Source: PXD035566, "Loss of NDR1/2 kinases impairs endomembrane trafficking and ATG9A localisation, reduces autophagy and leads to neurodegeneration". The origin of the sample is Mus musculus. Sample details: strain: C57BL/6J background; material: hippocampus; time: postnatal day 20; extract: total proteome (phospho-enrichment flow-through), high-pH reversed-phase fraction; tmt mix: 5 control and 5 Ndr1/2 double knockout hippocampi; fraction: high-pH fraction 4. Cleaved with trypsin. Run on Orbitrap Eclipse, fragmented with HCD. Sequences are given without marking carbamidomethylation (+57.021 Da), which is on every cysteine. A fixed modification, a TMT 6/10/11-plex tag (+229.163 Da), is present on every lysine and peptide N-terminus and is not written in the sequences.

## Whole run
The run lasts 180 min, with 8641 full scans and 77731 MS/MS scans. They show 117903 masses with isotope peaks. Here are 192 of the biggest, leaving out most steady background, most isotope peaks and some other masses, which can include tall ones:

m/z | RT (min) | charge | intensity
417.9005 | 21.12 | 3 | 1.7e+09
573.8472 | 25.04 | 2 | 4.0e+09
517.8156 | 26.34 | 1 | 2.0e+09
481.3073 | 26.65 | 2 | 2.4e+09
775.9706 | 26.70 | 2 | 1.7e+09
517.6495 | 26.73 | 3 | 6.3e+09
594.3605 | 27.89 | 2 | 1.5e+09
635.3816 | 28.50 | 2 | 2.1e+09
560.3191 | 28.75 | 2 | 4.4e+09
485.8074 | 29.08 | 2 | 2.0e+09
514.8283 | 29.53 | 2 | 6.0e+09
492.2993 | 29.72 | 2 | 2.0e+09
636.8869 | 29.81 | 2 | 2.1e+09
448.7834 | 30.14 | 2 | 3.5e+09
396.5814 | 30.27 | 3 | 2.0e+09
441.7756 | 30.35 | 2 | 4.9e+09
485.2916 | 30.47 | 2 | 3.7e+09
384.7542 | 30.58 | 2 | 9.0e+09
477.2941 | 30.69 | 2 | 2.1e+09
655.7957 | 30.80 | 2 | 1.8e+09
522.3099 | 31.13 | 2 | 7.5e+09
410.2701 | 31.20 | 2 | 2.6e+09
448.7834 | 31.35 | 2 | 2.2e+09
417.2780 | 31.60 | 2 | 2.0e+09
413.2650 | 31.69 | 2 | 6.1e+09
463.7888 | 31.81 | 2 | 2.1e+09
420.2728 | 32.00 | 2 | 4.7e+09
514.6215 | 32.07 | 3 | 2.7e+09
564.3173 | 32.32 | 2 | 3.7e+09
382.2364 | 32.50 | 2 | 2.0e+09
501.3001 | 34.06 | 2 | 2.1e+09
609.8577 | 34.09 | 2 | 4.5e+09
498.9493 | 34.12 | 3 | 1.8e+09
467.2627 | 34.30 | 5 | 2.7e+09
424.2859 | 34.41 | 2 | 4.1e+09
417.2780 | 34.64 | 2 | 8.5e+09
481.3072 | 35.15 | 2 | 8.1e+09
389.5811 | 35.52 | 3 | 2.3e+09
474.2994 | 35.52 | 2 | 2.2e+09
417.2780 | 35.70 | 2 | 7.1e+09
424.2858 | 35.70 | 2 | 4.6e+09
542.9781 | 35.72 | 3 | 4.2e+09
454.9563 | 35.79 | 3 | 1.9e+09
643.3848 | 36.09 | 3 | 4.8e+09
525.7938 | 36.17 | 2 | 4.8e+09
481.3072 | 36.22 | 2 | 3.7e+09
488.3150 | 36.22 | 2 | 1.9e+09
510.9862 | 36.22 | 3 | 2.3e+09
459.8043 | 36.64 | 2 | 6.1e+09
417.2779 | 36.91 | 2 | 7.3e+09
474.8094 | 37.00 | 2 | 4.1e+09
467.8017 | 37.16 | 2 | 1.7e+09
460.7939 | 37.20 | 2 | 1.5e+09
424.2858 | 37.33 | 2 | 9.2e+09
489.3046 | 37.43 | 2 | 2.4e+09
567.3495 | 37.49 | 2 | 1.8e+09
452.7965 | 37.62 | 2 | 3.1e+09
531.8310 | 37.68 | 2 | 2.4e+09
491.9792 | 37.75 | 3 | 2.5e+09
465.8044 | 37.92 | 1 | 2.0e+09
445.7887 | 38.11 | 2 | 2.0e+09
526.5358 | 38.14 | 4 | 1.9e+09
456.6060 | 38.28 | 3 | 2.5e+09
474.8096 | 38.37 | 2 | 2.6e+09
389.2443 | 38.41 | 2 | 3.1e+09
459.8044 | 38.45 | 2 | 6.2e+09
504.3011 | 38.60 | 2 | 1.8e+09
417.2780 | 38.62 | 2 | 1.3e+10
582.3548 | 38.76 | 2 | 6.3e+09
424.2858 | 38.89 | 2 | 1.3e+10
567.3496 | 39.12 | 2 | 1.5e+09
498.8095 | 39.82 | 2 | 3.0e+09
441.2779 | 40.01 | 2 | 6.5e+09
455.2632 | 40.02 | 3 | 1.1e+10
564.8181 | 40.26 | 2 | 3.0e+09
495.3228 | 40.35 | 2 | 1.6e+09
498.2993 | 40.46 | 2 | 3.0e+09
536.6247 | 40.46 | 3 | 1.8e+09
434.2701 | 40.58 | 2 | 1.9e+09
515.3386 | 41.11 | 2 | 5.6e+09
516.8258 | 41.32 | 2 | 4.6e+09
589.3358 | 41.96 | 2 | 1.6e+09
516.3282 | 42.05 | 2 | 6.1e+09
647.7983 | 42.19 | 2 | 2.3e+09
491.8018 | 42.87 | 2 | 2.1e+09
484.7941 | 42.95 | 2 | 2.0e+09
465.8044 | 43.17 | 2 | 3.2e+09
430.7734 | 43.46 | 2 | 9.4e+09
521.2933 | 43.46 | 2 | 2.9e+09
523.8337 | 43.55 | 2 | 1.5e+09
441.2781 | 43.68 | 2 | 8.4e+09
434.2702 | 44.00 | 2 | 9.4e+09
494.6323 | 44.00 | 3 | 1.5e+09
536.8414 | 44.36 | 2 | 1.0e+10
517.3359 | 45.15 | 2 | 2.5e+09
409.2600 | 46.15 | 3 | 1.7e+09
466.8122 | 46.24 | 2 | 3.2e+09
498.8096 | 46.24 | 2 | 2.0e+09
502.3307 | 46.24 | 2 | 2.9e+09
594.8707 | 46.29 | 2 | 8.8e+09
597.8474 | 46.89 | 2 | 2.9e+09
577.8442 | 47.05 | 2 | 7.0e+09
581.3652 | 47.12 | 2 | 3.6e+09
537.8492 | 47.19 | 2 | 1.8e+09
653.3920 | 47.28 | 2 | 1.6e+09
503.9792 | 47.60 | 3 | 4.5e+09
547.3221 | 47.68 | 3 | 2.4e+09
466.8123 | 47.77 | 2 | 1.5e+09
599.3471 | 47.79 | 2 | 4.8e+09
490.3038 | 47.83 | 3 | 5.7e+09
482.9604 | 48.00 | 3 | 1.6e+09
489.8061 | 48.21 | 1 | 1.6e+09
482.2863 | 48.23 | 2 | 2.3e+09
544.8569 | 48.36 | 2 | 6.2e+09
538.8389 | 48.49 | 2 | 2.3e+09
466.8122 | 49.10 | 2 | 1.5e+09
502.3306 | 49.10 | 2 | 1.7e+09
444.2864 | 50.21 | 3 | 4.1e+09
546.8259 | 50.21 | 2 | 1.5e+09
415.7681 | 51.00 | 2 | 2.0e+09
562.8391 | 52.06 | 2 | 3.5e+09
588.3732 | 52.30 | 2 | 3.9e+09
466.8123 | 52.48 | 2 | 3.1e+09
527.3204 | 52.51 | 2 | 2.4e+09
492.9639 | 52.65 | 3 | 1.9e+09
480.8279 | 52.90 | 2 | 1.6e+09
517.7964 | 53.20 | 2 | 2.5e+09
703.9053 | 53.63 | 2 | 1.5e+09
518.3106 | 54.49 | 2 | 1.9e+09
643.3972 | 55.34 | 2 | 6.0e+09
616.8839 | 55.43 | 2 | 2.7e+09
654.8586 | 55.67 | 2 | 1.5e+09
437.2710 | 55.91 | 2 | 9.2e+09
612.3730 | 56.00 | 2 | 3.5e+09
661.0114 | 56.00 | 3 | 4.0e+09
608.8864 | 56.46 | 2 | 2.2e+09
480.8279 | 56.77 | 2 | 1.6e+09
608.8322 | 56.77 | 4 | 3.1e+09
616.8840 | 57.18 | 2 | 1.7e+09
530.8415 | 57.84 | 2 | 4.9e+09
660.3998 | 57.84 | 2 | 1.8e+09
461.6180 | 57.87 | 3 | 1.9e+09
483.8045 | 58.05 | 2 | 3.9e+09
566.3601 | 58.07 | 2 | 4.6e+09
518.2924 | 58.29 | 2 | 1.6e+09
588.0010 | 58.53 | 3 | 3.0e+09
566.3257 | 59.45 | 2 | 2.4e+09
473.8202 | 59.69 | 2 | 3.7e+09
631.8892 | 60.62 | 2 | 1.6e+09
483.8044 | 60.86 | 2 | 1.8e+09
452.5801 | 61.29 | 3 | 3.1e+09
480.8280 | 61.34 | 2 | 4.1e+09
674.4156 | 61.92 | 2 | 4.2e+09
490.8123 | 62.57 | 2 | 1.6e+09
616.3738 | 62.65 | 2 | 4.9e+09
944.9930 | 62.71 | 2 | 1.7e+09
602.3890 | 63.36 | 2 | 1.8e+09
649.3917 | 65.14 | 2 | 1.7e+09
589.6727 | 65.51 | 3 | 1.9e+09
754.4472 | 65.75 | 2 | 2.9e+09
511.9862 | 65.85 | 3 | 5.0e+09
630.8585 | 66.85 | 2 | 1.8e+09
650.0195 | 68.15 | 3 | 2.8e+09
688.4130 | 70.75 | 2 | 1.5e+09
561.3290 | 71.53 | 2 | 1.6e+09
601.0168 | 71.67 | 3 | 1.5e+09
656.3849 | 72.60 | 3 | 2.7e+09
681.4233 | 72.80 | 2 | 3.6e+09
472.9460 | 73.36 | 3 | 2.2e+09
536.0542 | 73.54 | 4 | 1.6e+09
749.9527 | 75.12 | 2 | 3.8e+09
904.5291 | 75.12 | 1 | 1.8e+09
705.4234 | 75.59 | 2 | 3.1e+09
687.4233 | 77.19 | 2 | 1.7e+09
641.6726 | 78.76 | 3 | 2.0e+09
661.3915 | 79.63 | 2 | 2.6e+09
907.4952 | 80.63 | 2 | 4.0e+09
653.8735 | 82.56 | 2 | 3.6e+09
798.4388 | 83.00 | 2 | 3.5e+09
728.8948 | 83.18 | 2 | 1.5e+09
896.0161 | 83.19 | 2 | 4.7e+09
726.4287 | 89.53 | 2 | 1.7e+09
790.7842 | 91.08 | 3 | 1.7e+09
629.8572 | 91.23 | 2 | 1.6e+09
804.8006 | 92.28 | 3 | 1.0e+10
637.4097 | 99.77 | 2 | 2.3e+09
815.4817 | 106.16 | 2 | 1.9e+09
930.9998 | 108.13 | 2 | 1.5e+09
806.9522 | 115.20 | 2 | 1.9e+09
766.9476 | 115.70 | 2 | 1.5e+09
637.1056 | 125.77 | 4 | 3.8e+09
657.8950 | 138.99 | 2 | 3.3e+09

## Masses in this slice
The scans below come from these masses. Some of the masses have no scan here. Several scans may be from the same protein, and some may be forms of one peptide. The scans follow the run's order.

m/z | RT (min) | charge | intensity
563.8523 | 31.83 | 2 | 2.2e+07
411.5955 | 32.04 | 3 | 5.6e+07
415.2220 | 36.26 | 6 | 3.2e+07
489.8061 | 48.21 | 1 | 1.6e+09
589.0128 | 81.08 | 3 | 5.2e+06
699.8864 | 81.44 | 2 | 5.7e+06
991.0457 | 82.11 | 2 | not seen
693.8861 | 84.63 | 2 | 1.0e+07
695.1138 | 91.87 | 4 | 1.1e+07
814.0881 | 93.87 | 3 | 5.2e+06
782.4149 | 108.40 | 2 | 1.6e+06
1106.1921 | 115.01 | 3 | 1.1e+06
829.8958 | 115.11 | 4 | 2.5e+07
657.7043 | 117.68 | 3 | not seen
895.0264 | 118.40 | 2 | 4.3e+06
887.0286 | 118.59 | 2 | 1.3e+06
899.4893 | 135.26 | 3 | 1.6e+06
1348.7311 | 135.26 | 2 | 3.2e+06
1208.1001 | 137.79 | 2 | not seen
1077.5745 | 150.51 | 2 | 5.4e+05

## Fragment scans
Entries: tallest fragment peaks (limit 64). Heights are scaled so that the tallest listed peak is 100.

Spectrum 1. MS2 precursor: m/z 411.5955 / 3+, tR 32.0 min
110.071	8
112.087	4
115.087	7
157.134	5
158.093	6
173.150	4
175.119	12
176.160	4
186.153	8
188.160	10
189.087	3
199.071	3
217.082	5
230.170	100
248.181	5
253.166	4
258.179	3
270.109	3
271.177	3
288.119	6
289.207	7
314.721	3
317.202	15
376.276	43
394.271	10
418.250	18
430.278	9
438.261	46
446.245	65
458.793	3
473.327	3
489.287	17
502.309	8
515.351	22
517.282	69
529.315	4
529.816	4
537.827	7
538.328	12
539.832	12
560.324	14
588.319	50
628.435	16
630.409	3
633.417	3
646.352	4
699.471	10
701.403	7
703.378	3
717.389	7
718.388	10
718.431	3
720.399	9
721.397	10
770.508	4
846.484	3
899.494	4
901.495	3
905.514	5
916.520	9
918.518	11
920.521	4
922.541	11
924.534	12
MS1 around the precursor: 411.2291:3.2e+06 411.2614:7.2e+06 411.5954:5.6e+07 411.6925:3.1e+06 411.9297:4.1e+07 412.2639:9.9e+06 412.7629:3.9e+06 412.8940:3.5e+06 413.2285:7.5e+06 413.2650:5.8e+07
Putative IDs:
* SEAALRK (confidence 99%)
Interpreted peaks: 230.170 intact tag; 517.282 b3; 446.245 b2; 588.319 b4; 376.276 y1; 515.351 y2-NH3; 418.250 a2; 489.287 a3; 628.435 y3-NH3; 317.202 b1; 560.324 a4; 394.271 y5²⁺; 699.471 y4-NH3; 701.403 b5; 289.207 a1; 770.508 y5-NH3; 112.087 imm R-NH3; 258.179 y2-NH3²⁺; 458.793 y6²⁺; 314.721 y3-NH3²⁺

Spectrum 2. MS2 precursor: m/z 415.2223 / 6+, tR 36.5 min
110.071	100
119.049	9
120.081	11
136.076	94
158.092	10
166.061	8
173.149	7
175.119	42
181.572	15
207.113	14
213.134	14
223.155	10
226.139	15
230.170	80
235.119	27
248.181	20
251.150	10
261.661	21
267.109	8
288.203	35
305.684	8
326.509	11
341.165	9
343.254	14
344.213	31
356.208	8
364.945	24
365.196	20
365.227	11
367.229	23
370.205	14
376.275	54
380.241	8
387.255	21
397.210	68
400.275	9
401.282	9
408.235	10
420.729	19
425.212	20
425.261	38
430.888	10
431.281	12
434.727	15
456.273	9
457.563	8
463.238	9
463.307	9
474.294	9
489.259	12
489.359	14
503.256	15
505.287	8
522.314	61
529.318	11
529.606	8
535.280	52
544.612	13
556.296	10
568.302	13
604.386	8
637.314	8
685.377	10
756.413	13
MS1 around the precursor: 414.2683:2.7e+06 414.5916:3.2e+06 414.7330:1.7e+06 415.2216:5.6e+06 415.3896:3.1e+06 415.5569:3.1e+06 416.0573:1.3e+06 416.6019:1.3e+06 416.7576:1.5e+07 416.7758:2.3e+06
Putative IDs:
* SRHEEHERPPFVAYPHLR (confidence 99%)
Interpreted peaks: 110.071 imm H; 136.076 imm Y; 230.170 intact tag; 522.314 y4; 175.119 y1; 425.261 y3; 288.203 y2; 235.119 PH internal; 261.661 y4²⁺; 503.256 b6²⁺; 434.727 b5²⁺; 370.205 b4²⁺; 213.134 y3²⁺; 756.413 y6; 544.612 b11³⁺; 120.081 imm F; 685.377 y5; 223.155 HL-CO internal; 251.150 HL internal; 158.092 y1-NH3; 430.888 b8³⁺; 408.235 y3-NH3; 456.273 b2-NH3; 463.238 b9³⁺; 305.684 b3²⁺; 505.287 y4-NH3; 637.314 b8-NH3²⁺; 267.109 HE internal

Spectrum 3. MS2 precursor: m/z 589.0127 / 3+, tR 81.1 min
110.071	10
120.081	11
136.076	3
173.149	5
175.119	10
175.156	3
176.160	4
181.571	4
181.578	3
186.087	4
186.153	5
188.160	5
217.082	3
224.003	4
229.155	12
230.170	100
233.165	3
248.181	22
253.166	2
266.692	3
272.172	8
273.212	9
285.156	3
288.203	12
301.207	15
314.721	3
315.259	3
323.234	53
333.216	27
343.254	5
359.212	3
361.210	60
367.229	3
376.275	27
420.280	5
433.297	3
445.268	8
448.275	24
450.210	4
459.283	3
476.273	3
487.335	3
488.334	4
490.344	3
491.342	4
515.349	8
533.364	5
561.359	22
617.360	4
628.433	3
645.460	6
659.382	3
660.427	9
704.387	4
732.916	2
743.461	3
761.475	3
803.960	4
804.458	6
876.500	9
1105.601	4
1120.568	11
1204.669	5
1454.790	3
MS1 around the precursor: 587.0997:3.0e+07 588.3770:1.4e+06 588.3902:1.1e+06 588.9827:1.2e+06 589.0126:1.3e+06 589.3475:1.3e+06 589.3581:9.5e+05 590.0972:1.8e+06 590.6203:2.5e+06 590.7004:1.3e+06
Putative IDs:
* AFIVTDEDIRK (confidence 99%)
Interpreted peaks: 230.170 intact tag; 323.234 y3²⁺; 376.275 y1; 448.275 b2; 561.359 b3; 301.207 b1; 120.081 imm F; 1120.568 b8; 660.427 b4; 273.212 a1; 876.500 b6; 445.268 y5²⁺; 515.349 y2-NH3; 645.460 y3; 533.364 a3; 420.280 a2; 1204.669 y8; 1105.601 y7; 761.475 b5; 659.382 y9²⁺; 743.461 b5-H2O; 314.721 y3-NH3²⁺; 266.692 y2²⁺; 217.082 TD internal; 628.433 y3-NH3; 732.916 y10²⁺

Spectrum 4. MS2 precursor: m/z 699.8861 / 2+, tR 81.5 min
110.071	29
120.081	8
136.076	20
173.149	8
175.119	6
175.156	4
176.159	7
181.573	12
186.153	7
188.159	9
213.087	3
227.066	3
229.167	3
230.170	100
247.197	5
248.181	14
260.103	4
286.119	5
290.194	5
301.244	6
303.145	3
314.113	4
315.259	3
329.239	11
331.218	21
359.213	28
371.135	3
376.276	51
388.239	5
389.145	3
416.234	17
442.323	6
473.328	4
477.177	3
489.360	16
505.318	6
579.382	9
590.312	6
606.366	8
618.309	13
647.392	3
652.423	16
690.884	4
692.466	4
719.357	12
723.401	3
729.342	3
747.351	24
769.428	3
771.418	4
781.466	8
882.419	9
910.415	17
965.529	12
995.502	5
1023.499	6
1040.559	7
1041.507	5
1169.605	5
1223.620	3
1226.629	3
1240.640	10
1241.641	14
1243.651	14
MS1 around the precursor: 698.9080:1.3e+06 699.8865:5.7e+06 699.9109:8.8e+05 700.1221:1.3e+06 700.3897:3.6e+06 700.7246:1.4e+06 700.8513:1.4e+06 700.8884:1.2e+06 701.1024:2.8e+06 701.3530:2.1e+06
Putative IDs:
* EGW[Oxidation]EYLK (confidence 90%)
Interpreted peaks: 230.170 intact tag; 376.276 y1; 359.213 b1; 747.351 b4; 331.218 a1; 136.076 imm Y; 416.234 b2; 910.415 b5; 652.423 y3; 489.360 y2; 618.309 b3; 719.357 a4; 965.529 y5-H2O; 882.419 a5; 781.466 y4; 1040.559 y6; 1023.499 b6; 590.312 a3; 995.502 a6; 388.239 a2; 690.884 precursor-H2O²⁺; 260.103 GW[Oxidation] internal; 389.145 GW[Oxidation]E internal; 729.342 b4-H2O; 371.135 GW[Oxidation]E-H2O internal

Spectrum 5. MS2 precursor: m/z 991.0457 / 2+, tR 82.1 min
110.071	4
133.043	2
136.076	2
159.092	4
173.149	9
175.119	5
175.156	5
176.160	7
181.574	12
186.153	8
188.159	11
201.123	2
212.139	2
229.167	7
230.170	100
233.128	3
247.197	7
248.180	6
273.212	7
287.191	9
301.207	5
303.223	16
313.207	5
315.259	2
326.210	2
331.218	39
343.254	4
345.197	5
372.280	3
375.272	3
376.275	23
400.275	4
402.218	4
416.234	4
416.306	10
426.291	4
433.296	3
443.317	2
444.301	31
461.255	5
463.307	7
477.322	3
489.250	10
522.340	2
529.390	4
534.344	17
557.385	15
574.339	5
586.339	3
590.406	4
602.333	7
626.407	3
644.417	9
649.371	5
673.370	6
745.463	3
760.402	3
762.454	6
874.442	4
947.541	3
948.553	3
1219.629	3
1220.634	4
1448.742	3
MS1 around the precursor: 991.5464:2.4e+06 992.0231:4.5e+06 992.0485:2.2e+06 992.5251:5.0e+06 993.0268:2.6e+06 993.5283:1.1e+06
Putative IDs:
* TLLSTSGGSADIDASK (confidence 99%)
Interpreted peaks: 230.170 intact tag; 331.218 b1; 444.301 b2; 376.275 y1; 534.344 y3; 303.223 a1; 557.385 b3; 416.306 a2; 644.417 b4; 463.307 y2; 762.454 y5; 649.371 y4; 529.390 a3; 426.291 b2-H2O; 626.407 b4-H2O; 745.463 b5; 1219.629 b11
Probably mixed in: DGSLASNPYSGDLTK (2+, m/z 992.02): 402.218 b2; 477.322 y2; 489.250 b3; 590.406 y3; 602.333 b4; 673.370 b5; 760.402 b6; 874.442 b7

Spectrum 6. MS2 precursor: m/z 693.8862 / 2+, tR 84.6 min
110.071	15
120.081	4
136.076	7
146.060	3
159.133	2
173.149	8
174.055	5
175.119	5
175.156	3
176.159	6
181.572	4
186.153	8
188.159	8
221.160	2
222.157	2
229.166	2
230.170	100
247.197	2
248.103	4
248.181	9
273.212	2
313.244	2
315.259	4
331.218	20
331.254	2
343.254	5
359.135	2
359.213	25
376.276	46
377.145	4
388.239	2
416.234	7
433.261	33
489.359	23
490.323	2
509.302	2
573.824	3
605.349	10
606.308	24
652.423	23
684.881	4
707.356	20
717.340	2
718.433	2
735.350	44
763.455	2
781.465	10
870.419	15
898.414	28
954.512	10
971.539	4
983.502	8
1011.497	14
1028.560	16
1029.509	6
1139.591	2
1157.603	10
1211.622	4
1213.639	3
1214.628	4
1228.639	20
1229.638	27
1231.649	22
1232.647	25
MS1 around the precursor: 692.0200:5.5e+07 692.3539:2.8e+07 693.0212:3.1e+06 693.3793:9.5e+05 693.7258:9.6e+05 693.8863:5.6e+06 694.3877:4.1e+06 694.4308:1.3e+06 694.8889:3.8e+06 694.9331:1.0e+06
Relative to scan 4, this peptide measures about 12.00 Da lighter. The peaks in common include that scan's b1, b2, y1, y2, y3 and y4. Shifted by that mass: that scan's b3 to 606.308, b4 to 735.350, b5 to 898.414, b6 to 1011.497, y6 to 1028.560.
Putative IDs:
* EGW[Trp->Kynurenin]EYLK (confidence 90%)
Interpreted peaks: 230.170 intact tag; 376.276 y1; 735.350 b4; 898.414 b5; 359.213 b1; 606.308 b3; 652.423 y3; 489.359 y2; 331.218 a1; 707.356 a4; 1028.560 y6; 870.419 a5; 1011.497 b6; 781.465 y4; 954.512 y5-NH3; 983.502 a6; 416.234 b2; 136.076 imm Y; 377.145 GW[Trp->Kynurenin]E internal; 971.539 y5; 248.103 GW[Trp->Kynurenin] internal; 684.881 precursor-H2O²⁺; 763.455 y4-H2O; 359.135 GW[Trp->Kynurenin]E-H2O internal; 388.239 a2; 717.340 b4-H2O

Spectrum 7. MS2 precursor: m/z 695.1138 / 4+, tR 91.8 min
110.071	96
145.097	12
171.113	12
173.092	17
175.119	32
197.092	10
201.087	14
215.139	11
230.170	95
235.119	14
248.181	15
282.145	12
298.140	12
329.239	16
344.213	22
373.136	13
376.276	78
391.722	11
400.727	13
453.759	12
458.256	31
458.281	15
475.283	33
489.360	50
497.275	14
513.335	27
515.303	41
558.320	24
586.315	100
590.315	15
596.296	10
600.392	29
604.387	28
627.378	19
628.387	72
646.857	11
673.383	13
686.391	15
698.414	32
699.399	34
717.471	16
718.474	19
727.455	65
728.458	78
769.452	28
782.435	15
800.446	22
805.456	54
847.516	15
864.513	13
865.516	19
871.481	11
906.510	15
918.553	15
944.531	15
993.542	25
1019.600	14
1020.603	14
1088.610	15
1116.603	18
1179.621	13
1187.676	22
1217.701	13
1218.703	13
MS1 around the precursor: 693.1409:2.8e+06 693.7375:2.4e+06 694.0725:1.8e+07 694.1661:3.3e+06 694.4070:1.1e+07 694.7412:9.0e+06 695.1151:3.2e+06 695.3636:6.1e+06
Putative IDs:
* NNQITAEDGAEILWSHAANHK (confidence 99%)
Interpreted peaks: 586.315 b3; 110.071 imm H; 230.170 intact tag; 376.276 y1; 699.399 b4; 698.414 y4; 458.256 b2; 769.452 y5; 513.335 y2; 993.542 y7; 558.320 a3; 800.446 b5; 344.213 b1; 627.378 y3; 590.315 y8²⁺; 906.510 y6; 782.435 b5-H2O; 497.275 y7²⁺; 1179.621 y8; 373.136 AEDG internal; 453.759 y6²⁺; 646.857 y9²⁺; 871.481 b6
Probably mixed in: VEGIVHPTTAEIDLK (3+, m/z 694.07): 458.281 b2; 489.360 y2; 515.303 b3; 604.387 y3; 628.387 b4; 717.471 y4; 727.455 b5; 864.513 b6

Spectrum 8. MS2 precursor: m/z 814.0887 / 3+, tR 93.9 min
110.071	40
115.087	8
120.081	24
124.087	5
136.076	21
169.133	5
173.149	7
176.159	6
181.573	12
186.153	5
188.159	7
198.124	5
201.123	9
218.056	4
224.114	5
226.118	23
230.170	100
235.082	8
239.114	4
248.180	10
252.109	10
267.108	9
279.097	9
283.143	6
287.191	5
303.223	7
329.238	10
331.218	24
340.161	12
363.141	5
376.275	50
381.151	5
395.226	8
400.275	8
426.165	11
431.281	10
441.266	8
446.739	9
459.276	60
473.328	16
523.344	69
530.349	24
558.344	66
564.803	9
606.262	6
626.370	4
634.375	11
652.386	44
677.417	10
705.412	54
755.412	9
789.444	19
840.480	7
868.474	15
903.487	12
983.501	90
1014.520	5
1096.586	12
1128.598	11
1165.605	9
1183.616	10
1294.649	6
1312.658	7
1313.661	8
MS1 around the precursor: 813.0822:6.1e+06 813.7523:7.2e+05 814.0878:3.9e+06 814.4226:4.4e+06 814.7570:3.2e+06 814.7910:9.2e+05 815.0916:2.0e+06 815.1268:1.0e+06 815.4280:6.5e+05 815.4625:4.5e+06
Putative IDs:
* TQVFYDISEPQNHEFK (confidence 99%)
Interpreted peaks: 230.170 intact tag; 983.501 b6; 523.344 y2; 558.344 b3; 459.276 b2; 705.412 b4; 376.275 y1; 652.386 y3; 110.071 imm H; 331.218 b1; 120.081 imm F; 530.349 a3; 226.118 PQ internal; 136.076 imm Y; 789.444 y4; 868.474 b5; 1096.586 b7; 903.487 y5; 340.161 PQN internal; 1128.598 y7; 426.165 FYD internal; 634.375 y3-H2O; 1183.616 b8; 431.281 a2; 252.109 NH internal; 677.417 a4; 564.803 y7²⁺; 279.097 YD internal; 1165.605 b8-H2O; 201.123 IS internal; 267.108 HE internal; 395.226 y4²⁺; 1313.661 b9 13C; 441.266 b2-H2O; 840.480 a5; 1312.658 b9; 303.223 a1; 1294.649 b9-H2O; 606.262 PQNHE internal; 363.141 NHE-H2O internal; 224.114 NH-CO internal; 381.151 NHE internal; 1014.520 y6-NH3; 198.124 PQ-CO internal; 239.114 HE-CO internal

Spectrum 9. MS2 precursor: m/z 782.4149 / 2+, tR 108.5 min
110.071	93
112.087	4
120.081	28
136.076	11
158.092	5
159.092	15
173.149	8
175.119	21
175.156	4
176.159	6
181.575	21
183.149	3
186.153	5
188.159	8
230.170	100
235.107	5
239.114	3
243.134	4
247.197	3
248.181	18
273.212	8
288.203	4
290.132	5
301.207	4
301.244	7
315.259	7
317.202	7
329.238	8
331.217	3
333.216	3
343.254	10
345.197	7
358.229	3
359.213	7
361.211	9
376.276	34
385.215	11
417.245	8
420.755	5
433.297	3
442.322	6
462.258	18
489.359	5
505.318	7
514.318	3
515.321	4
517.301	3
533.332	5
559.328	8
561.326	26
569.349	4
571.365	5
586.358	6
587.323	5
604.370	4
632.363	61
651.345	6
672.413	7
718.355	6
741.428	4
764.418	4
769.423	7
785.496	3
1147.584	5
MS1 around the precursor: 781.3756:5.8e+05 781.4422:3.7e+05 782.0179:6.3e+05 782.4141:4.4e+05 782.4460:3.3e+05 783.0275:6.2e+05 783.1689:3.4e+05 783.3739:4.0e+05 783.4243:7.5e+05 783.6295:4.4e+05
Putative IDs:
* SLELLSCDLER (confidence 90%)
Interpreted peaks: 230.170 intact tag; 175.119 y1; 559.328 b3; 417.245 y3; 317.202 b1; 672.413 b4; 1147.584 b8; 158.092 y1-NH3; 112.087 imm R-NH3; 785.496 b5

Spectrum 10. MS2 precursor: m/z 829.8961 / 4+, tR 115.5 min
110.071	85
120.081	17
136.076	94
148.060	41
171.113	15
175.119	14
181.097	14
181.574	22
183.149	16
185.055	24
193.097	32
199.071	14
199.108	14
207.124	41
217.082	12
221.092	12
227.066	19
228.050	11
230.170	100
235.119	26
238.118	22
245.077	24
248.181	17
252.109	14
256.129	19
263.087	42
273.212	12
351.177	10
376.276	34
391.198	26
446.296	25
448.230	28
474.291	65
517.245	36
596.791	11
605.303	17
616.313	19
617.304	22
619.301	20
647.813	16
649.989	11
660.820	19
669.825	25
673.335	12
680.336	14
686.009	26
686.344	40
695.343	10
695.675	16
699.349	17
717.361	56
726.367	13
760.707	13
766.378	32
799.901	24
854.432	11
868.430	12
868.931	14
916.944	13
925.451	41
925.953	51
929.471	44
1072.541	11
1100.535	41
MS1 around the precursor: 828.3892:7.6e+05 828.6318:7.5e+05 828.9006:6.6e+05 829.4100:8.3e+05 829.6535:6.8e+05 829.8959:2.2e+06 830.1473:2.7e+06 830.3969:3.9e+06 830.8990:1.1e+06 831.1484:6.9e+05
Putative IDs:
* PFPWGDGNHTLFHNPHVNPLPTGYEDE (confidence 99%)
Interpreted peaks: 230.170 intact tag; 136.076 imm Y; 110.071 imm H; 474.291 b2; 717.361 b11-H2O²⁺; 925.953 b14²⁺ 13C; 929.471 b6; 263.087 y2; 925.451 b14²⁺; 1100.535 b8; 207.124 PH-CO internal; 148.060 y1; 766.378 b18³⁺; 193.097 GY-CO internal; 448.230 NPHV internal; 235.119 PH internal; 669.825 b10²⁺; 446.296 a2; 245.077 y2-H2O; 799.901 b12²⁺; 238.118 PTG-H2O internal; 617.304 b14³⁺; 619.301 b9²⁺; 660.820 b10-H2O²⁺; 256.129 PTG internal; 120.081 imm F; 695.675 b16³⁺ 13C; 171.113 PT-CO internal; 868.931 b13²⁺ 13C; 181.097 PT-H2O internal; 199.108 PT internal; 252.109 NH internal; 916.944 b14-NH3²⁺; 726.367 b11²⁺; 868.430 b13²⁺; 221.092 GY internal; 1072.541 a8; 695.343 b16³⁺; 351.177 HVN internal

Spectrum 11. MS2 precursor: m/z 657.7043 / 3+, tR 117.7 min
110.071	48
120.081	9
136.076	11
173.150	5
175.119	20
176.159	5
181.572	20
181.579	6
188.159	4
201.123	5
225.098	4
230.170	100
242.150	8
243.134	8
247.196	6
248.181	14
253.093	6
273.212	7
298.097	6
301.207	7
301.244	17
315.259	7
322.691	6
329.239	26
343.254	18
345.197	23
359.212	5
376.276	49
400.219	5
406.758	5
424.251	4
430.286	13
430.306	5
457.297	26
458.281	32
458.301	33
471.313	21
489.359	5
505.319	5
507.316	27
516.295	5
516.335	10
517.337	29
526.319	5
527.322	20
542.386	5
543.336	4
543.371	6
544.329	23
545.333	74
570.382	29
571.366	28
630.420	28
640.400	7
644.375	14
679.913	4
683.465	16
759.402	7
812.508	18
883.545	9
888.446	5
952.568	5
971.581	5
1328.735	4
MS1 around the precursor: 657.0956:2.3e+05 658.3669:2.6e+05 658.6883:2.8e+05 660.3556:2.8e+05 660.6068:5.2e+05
Putative IDs:
* IQVLEASLEDHMK (confidence 99%)
Interpreted peaks: 230.170 intact tag; 376.276 y1; 110.071 imm H; 570.382 b3; 507.316 y2; 471.313 b2; 343.254 b1; 812.508 b5; 683.465 b4; 644.375 y3; 883.545 b6; 759.402 y4; 315.259 a1; 322.691 y3²⁺; 888.446 y5; 542.386 a3; 952.568 b7-H2O

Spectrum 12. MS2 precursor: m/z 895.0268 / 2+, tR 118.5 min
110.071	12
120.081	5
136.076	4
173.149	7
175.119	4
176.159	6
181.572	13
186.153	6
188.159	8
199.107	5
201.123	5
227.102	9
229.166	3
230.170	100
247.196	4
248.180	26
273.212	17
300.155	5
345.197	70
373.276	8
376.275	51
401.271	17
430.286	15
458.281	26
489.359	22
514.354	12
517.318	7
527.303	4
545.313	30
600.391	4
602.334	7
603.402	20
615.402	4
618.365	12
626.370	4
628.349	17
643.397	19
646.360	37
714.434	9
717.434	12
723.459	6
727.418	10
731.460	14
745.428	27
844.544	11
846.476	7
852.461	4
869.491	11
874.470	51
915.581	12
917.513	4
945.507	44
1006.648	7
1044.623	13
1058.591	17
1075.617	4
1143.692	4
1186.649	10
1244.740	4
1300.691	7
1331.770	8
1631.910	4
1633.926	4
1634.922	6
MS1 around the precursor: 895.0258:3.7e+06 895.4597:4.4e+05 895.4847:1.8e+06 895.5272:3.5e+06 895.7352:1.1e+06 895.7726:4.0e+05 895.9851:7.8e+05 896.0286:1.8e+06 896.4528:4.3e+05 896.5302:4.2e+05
Putative IDs:
* DLSTVEALQNLK (confidence 99%)
Interpreted peaks: 230.170 intact tag; 345.197 b1; 874.470 b6; 376.275 y1; 945.507 b7; 646.360 b4; 545.313 b3; 745.428 b5; 458.281 b2; 489.359 y2; 603.402 y3; 628.349 b4-H2O; 1058.591 b8; 430.286 a2; 731.460 y4; 1044.623 y7; 915.581 y6; 618.365 a4; 717.434 a5; 844.544 y5; 727.418 b5-H2O; 1186.649 b9; 714.434 y4-NH3; 1331.770 y10; 846.476 a6; 517.318 a3; 1300.691 b10; 300.155 VEA internal; 201.123 LS internal; 1244.740 y9; 527.303 b3-H2O; 917.513 a7; 1143.692 y8

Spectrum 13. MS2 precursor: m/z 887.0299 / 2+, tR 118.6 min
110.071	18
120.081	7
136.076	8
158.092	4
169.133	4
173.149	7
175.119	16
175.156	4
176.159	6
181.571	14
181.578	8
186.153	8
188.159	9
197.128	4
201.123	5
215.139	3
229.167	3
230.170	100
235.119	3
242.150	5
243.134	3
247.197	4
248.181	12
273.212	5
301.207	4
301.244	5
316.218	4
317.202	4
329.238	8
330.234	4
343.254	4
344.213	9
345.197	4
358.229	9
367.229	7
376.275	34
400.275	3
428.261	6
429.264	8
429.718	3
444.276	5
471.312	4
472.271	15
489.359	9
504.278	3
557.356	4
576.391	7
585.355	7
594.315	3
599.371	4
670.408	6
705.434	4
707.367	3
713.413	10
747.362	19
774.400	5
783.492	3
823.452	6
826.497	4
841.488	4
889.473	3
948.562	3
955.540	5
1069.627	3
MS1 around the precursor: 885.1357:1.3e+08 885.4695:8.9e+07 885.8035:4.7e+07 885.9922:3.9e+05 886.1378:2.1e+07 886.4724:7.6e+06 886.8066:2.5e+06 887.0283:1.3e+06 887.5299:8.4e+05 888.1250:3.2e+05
Putative IDs:
* NQLQLELESLK (confidence 99%)
Interpreted peaks: 230.170 intact tag; 376.275 y1; 472.271 b2; 713.413 b4; 489.359 y2; 344.213 b1; 585.355 b3; 576.391 y3; 444.276 a2; 955.540 b6; 705.434 y4; 557.356 a3; 826.497 b5; 316.218 a1

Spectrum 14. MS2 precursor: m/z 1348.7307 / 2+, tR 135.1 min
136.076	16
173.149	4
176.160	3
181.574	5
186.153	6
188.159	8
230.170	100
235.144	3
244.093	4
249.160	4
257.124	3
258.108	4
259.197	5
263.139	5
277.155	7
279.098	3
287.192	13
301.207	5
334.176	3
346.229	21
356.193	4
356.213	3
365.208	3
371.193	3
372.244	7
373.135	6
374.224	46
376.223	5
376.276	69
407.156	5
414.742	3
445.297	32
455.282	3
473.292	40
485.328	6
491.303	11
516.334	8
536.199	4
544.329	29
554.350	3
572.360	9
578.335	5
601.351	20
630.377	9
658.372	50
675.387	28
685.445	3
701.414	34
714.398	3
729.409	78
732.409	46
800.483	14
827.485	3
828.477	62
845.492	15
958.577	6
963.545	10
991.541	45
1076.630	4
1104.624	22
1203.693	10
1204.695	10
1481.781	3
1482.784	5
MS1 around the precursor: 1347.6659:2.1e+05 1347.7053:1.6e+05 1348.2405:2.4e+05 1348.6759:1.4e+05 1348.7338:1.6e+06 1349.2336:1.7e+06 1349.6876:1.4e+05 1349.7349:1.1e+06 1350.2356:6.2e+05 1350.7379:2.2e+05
Putative IDs:
* GSVAGGAVYLVYDQELLGPSDK (confidence 99%)
Interpreted peaks: 230.170 intact tag; 729.409 b7; 376.276 y1; 828.477 b8; 658.372 b6; 374.224 b2; 732.409 y5; 991.541 b9; 473.292 b3; 701.414 a7; 445.297 a3; 544.329 b4; 675.387 y4; 1104.624 b10; 346.229 a2; 601.351 b5; 136.076 imm Y; 845.492 y6; 800.483 a8; 287.192 b1; 491.303 y2; 963.545 a9; 1204.695 b11 13C; 1203.693 b11; 630.377 a6; 516.334 a4; 277.155 YL internal; 373.135 DQE internal; 958.577 y7; 263.139 VY internal; 259.197 a1; 578.335 y3; 407.156 YDQ internal; 1482.784 b13 13C; 376.223 VYL internal; 258.108 QE internal; 536.199 YDQE internal; 244.093 DQ internal; 1076.630 a10; 249.160 YL-CO internal; 257.124 AGGA internal; 827.485 y6-H2O; 334.176 AVY internal; 455.282 b3-H2O; 279.098 YD internal; 235.144 VY-CO internal; 356.213 b2-H2O; 714.398 y5-H2O; 1481.781 b13; 371.193 QEL internal

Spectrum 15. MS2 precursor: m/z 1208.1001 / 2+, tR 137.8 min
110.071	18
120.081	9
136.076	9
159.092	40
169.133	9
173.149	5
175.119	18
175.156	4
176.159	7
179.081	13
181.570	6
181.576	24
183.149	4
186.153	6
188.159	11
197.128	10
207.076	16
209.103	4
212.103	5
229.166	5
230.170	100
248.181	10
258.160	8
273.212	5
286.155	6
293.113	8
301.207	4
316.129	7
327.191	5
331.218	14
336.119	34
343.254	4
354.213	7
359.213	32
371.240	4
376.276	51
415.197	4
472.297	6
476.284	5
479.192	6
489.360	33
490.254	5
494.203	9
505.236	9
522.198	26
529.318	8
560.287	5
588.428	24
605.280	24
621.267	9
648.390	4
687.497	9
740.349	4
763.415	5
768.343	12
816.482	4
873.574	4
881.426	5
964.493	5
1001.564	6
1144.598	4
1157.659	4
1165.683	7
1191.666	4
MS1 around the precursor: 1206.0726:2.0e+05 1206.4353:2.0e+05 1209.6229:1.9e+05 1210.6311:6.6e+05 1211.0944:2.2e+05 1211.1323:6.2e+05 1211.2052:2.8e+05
Putative IDs:
* EMDYICSELTQPVTFPVR via the M+1 peak (confidence 85%)
Interpreted peaks: 230.170 intact tag; 359.213 b1; 605.280 b3; 175.119 y1; 331.218 a1; 768.343 b4; 136.076 imm Y; 120.081 imm F; 354.213 y3-NH3; 881.426 b5; 490.254 b2; 1157.659 y10; 740.349 a4; 371.240 y3

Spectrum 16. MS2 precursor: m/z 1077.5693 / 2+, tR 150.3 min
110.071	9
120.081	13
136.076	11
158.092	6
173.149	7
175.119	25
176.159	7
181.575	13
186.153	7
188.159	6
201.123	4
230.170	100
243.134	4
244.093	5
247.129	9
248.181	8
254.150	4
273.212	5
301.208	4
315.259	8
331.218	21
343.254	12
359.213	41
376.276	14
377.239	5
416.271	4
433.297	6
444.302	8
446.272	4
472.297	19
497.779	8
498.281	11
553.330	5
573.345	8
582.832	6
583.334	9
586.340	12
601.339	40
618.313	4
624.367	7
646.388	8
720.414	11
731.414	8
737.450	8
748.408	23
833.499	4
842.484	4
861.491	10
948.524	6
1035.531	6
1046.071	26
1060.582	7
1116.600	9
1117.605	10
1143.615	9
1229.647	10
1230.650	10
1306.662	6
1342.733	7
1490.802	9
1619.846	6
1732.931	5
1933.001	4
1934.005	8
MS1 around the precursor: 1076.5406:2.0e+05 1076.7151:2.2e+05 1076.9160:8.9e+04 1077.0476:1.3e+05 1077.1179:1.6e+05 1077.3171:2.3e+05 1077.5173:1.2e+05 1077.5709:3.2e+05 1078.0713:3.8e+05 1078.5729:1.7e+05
Putative IDs:
* ELEFLSM[Oxidation]ANVELSSLAR (confidence 99%)
Interpreted peaks: 230.170 intact tag; 359.213 b1; 601.339 b3; 175.119 y1; 748.408 b4; 331.218 a1; 472.297 b2; 120.081 imm F; 720.414 a4; 861.491 b5; 1230.650 y12-CH4SO 13C; 1229.647 y12-CH4SO; 583.334 b3-H2O; 573.345 a3; 646.388 y6; 444.302 a2; 1342.733 y13-CH4SO; 948.524 b6; 158.092 y1-NH3; 446.272 y4; 833.499 a5

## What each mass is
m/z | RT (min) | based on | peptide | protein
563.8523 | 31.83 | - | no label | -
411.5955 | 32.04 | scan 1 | SEAALRK | Micos13
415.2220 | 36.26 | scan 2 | SRHEEHERPPFVAYPHLR | Cox6a1
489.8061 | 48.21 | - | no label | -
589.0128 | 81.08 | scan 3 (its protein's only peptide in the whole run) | AFIVTDEDIRK | Mbd2 (rests on one peptide)
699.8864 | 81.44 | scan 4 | EGW[Oxidation]EYLK | Micos13
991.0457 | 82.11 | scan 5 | TLLSTSGGSADIDASK | Lrrc8b
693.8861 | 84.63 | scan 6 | EGW[Trp->Kynurenin]EYLK | Micos13
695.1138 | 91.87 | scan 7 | NNQITAEDGAEILWSHAANHK | Fam151b
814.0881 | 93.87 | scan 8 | TQVFYDISEPQNHEFK | Fam151b
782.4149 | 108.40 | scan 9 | SLELLSCDLER | Lrrc8b
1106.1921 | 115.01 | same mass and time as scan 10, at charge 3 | PFPWGDGNHTLFHNPHVNPLPTGYEDE | Cox6a1
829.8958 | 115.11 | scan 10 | PFPWGDGNHTLFHNPHVNPLPTGYEDE | Cox6a1
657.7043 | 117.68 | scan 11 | IQVLEASLEDHMK | Fam184a
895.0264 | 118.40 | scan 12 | DLSTVEALQNLK | Anp32e
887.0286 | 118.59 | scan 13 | NQLQLELESLK | Fam184a
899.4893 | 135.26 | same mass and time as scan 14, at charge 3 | GSVAGGAVYLVYDQELLGPSDK | Micos13
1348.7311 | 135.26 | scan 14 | GSVAGGAVYLVYDQELLGPSDK | Micos13
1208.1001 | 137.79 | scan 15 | EMDYICSELTQPVTFPVR via the M+1 peak | Fam151b
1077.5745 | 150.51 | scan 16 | ELEFLSM[Oxidation]ANVELSSLAR | Anp32e

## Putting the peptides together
- Scans 1, 4, 6 and 14: 3 peptides of MICOS complex subunit MIC13 (Micos13, Q8R404). These scans cover residues 15-43 and 109-115 of its 119 residues.
- Scans 2 and 10: 2 peptides of Cytochrome c oxidase subunit 6A1, mitochondrial (Cox6a1, P43024). These scans cover residues 63-80 and 85-111 of its 111 residues.
- Scans 5 and 9: 2 peptides of Volume-regulated anion channel subunit LRRC8B (Lrrc8b, Q5DU41). These scans cover residues 188-203 and 589-599 of its 803 residues.
- Scans 7, 8 and 15: 3 peptides of Protein FAM151B (Fam151b, D3YUE4). These scans cover residues 22-42, 187-204 and 252-267 of its 279 residues.
- Scans 11 and 13: 2 peptides of Family with sequence similarity 184, member A (Fam184a, E9PW83). These scans cover residues 111-123 and 531-541 of its 1143 residues.
- Scans 12 and 16: 2 peptides of Acidic leucine-rich nuclear phosphoprotein 32 family member E (Anp32e, P97822). These scans cover residues 43-59 and 102-113 of its 260 residues.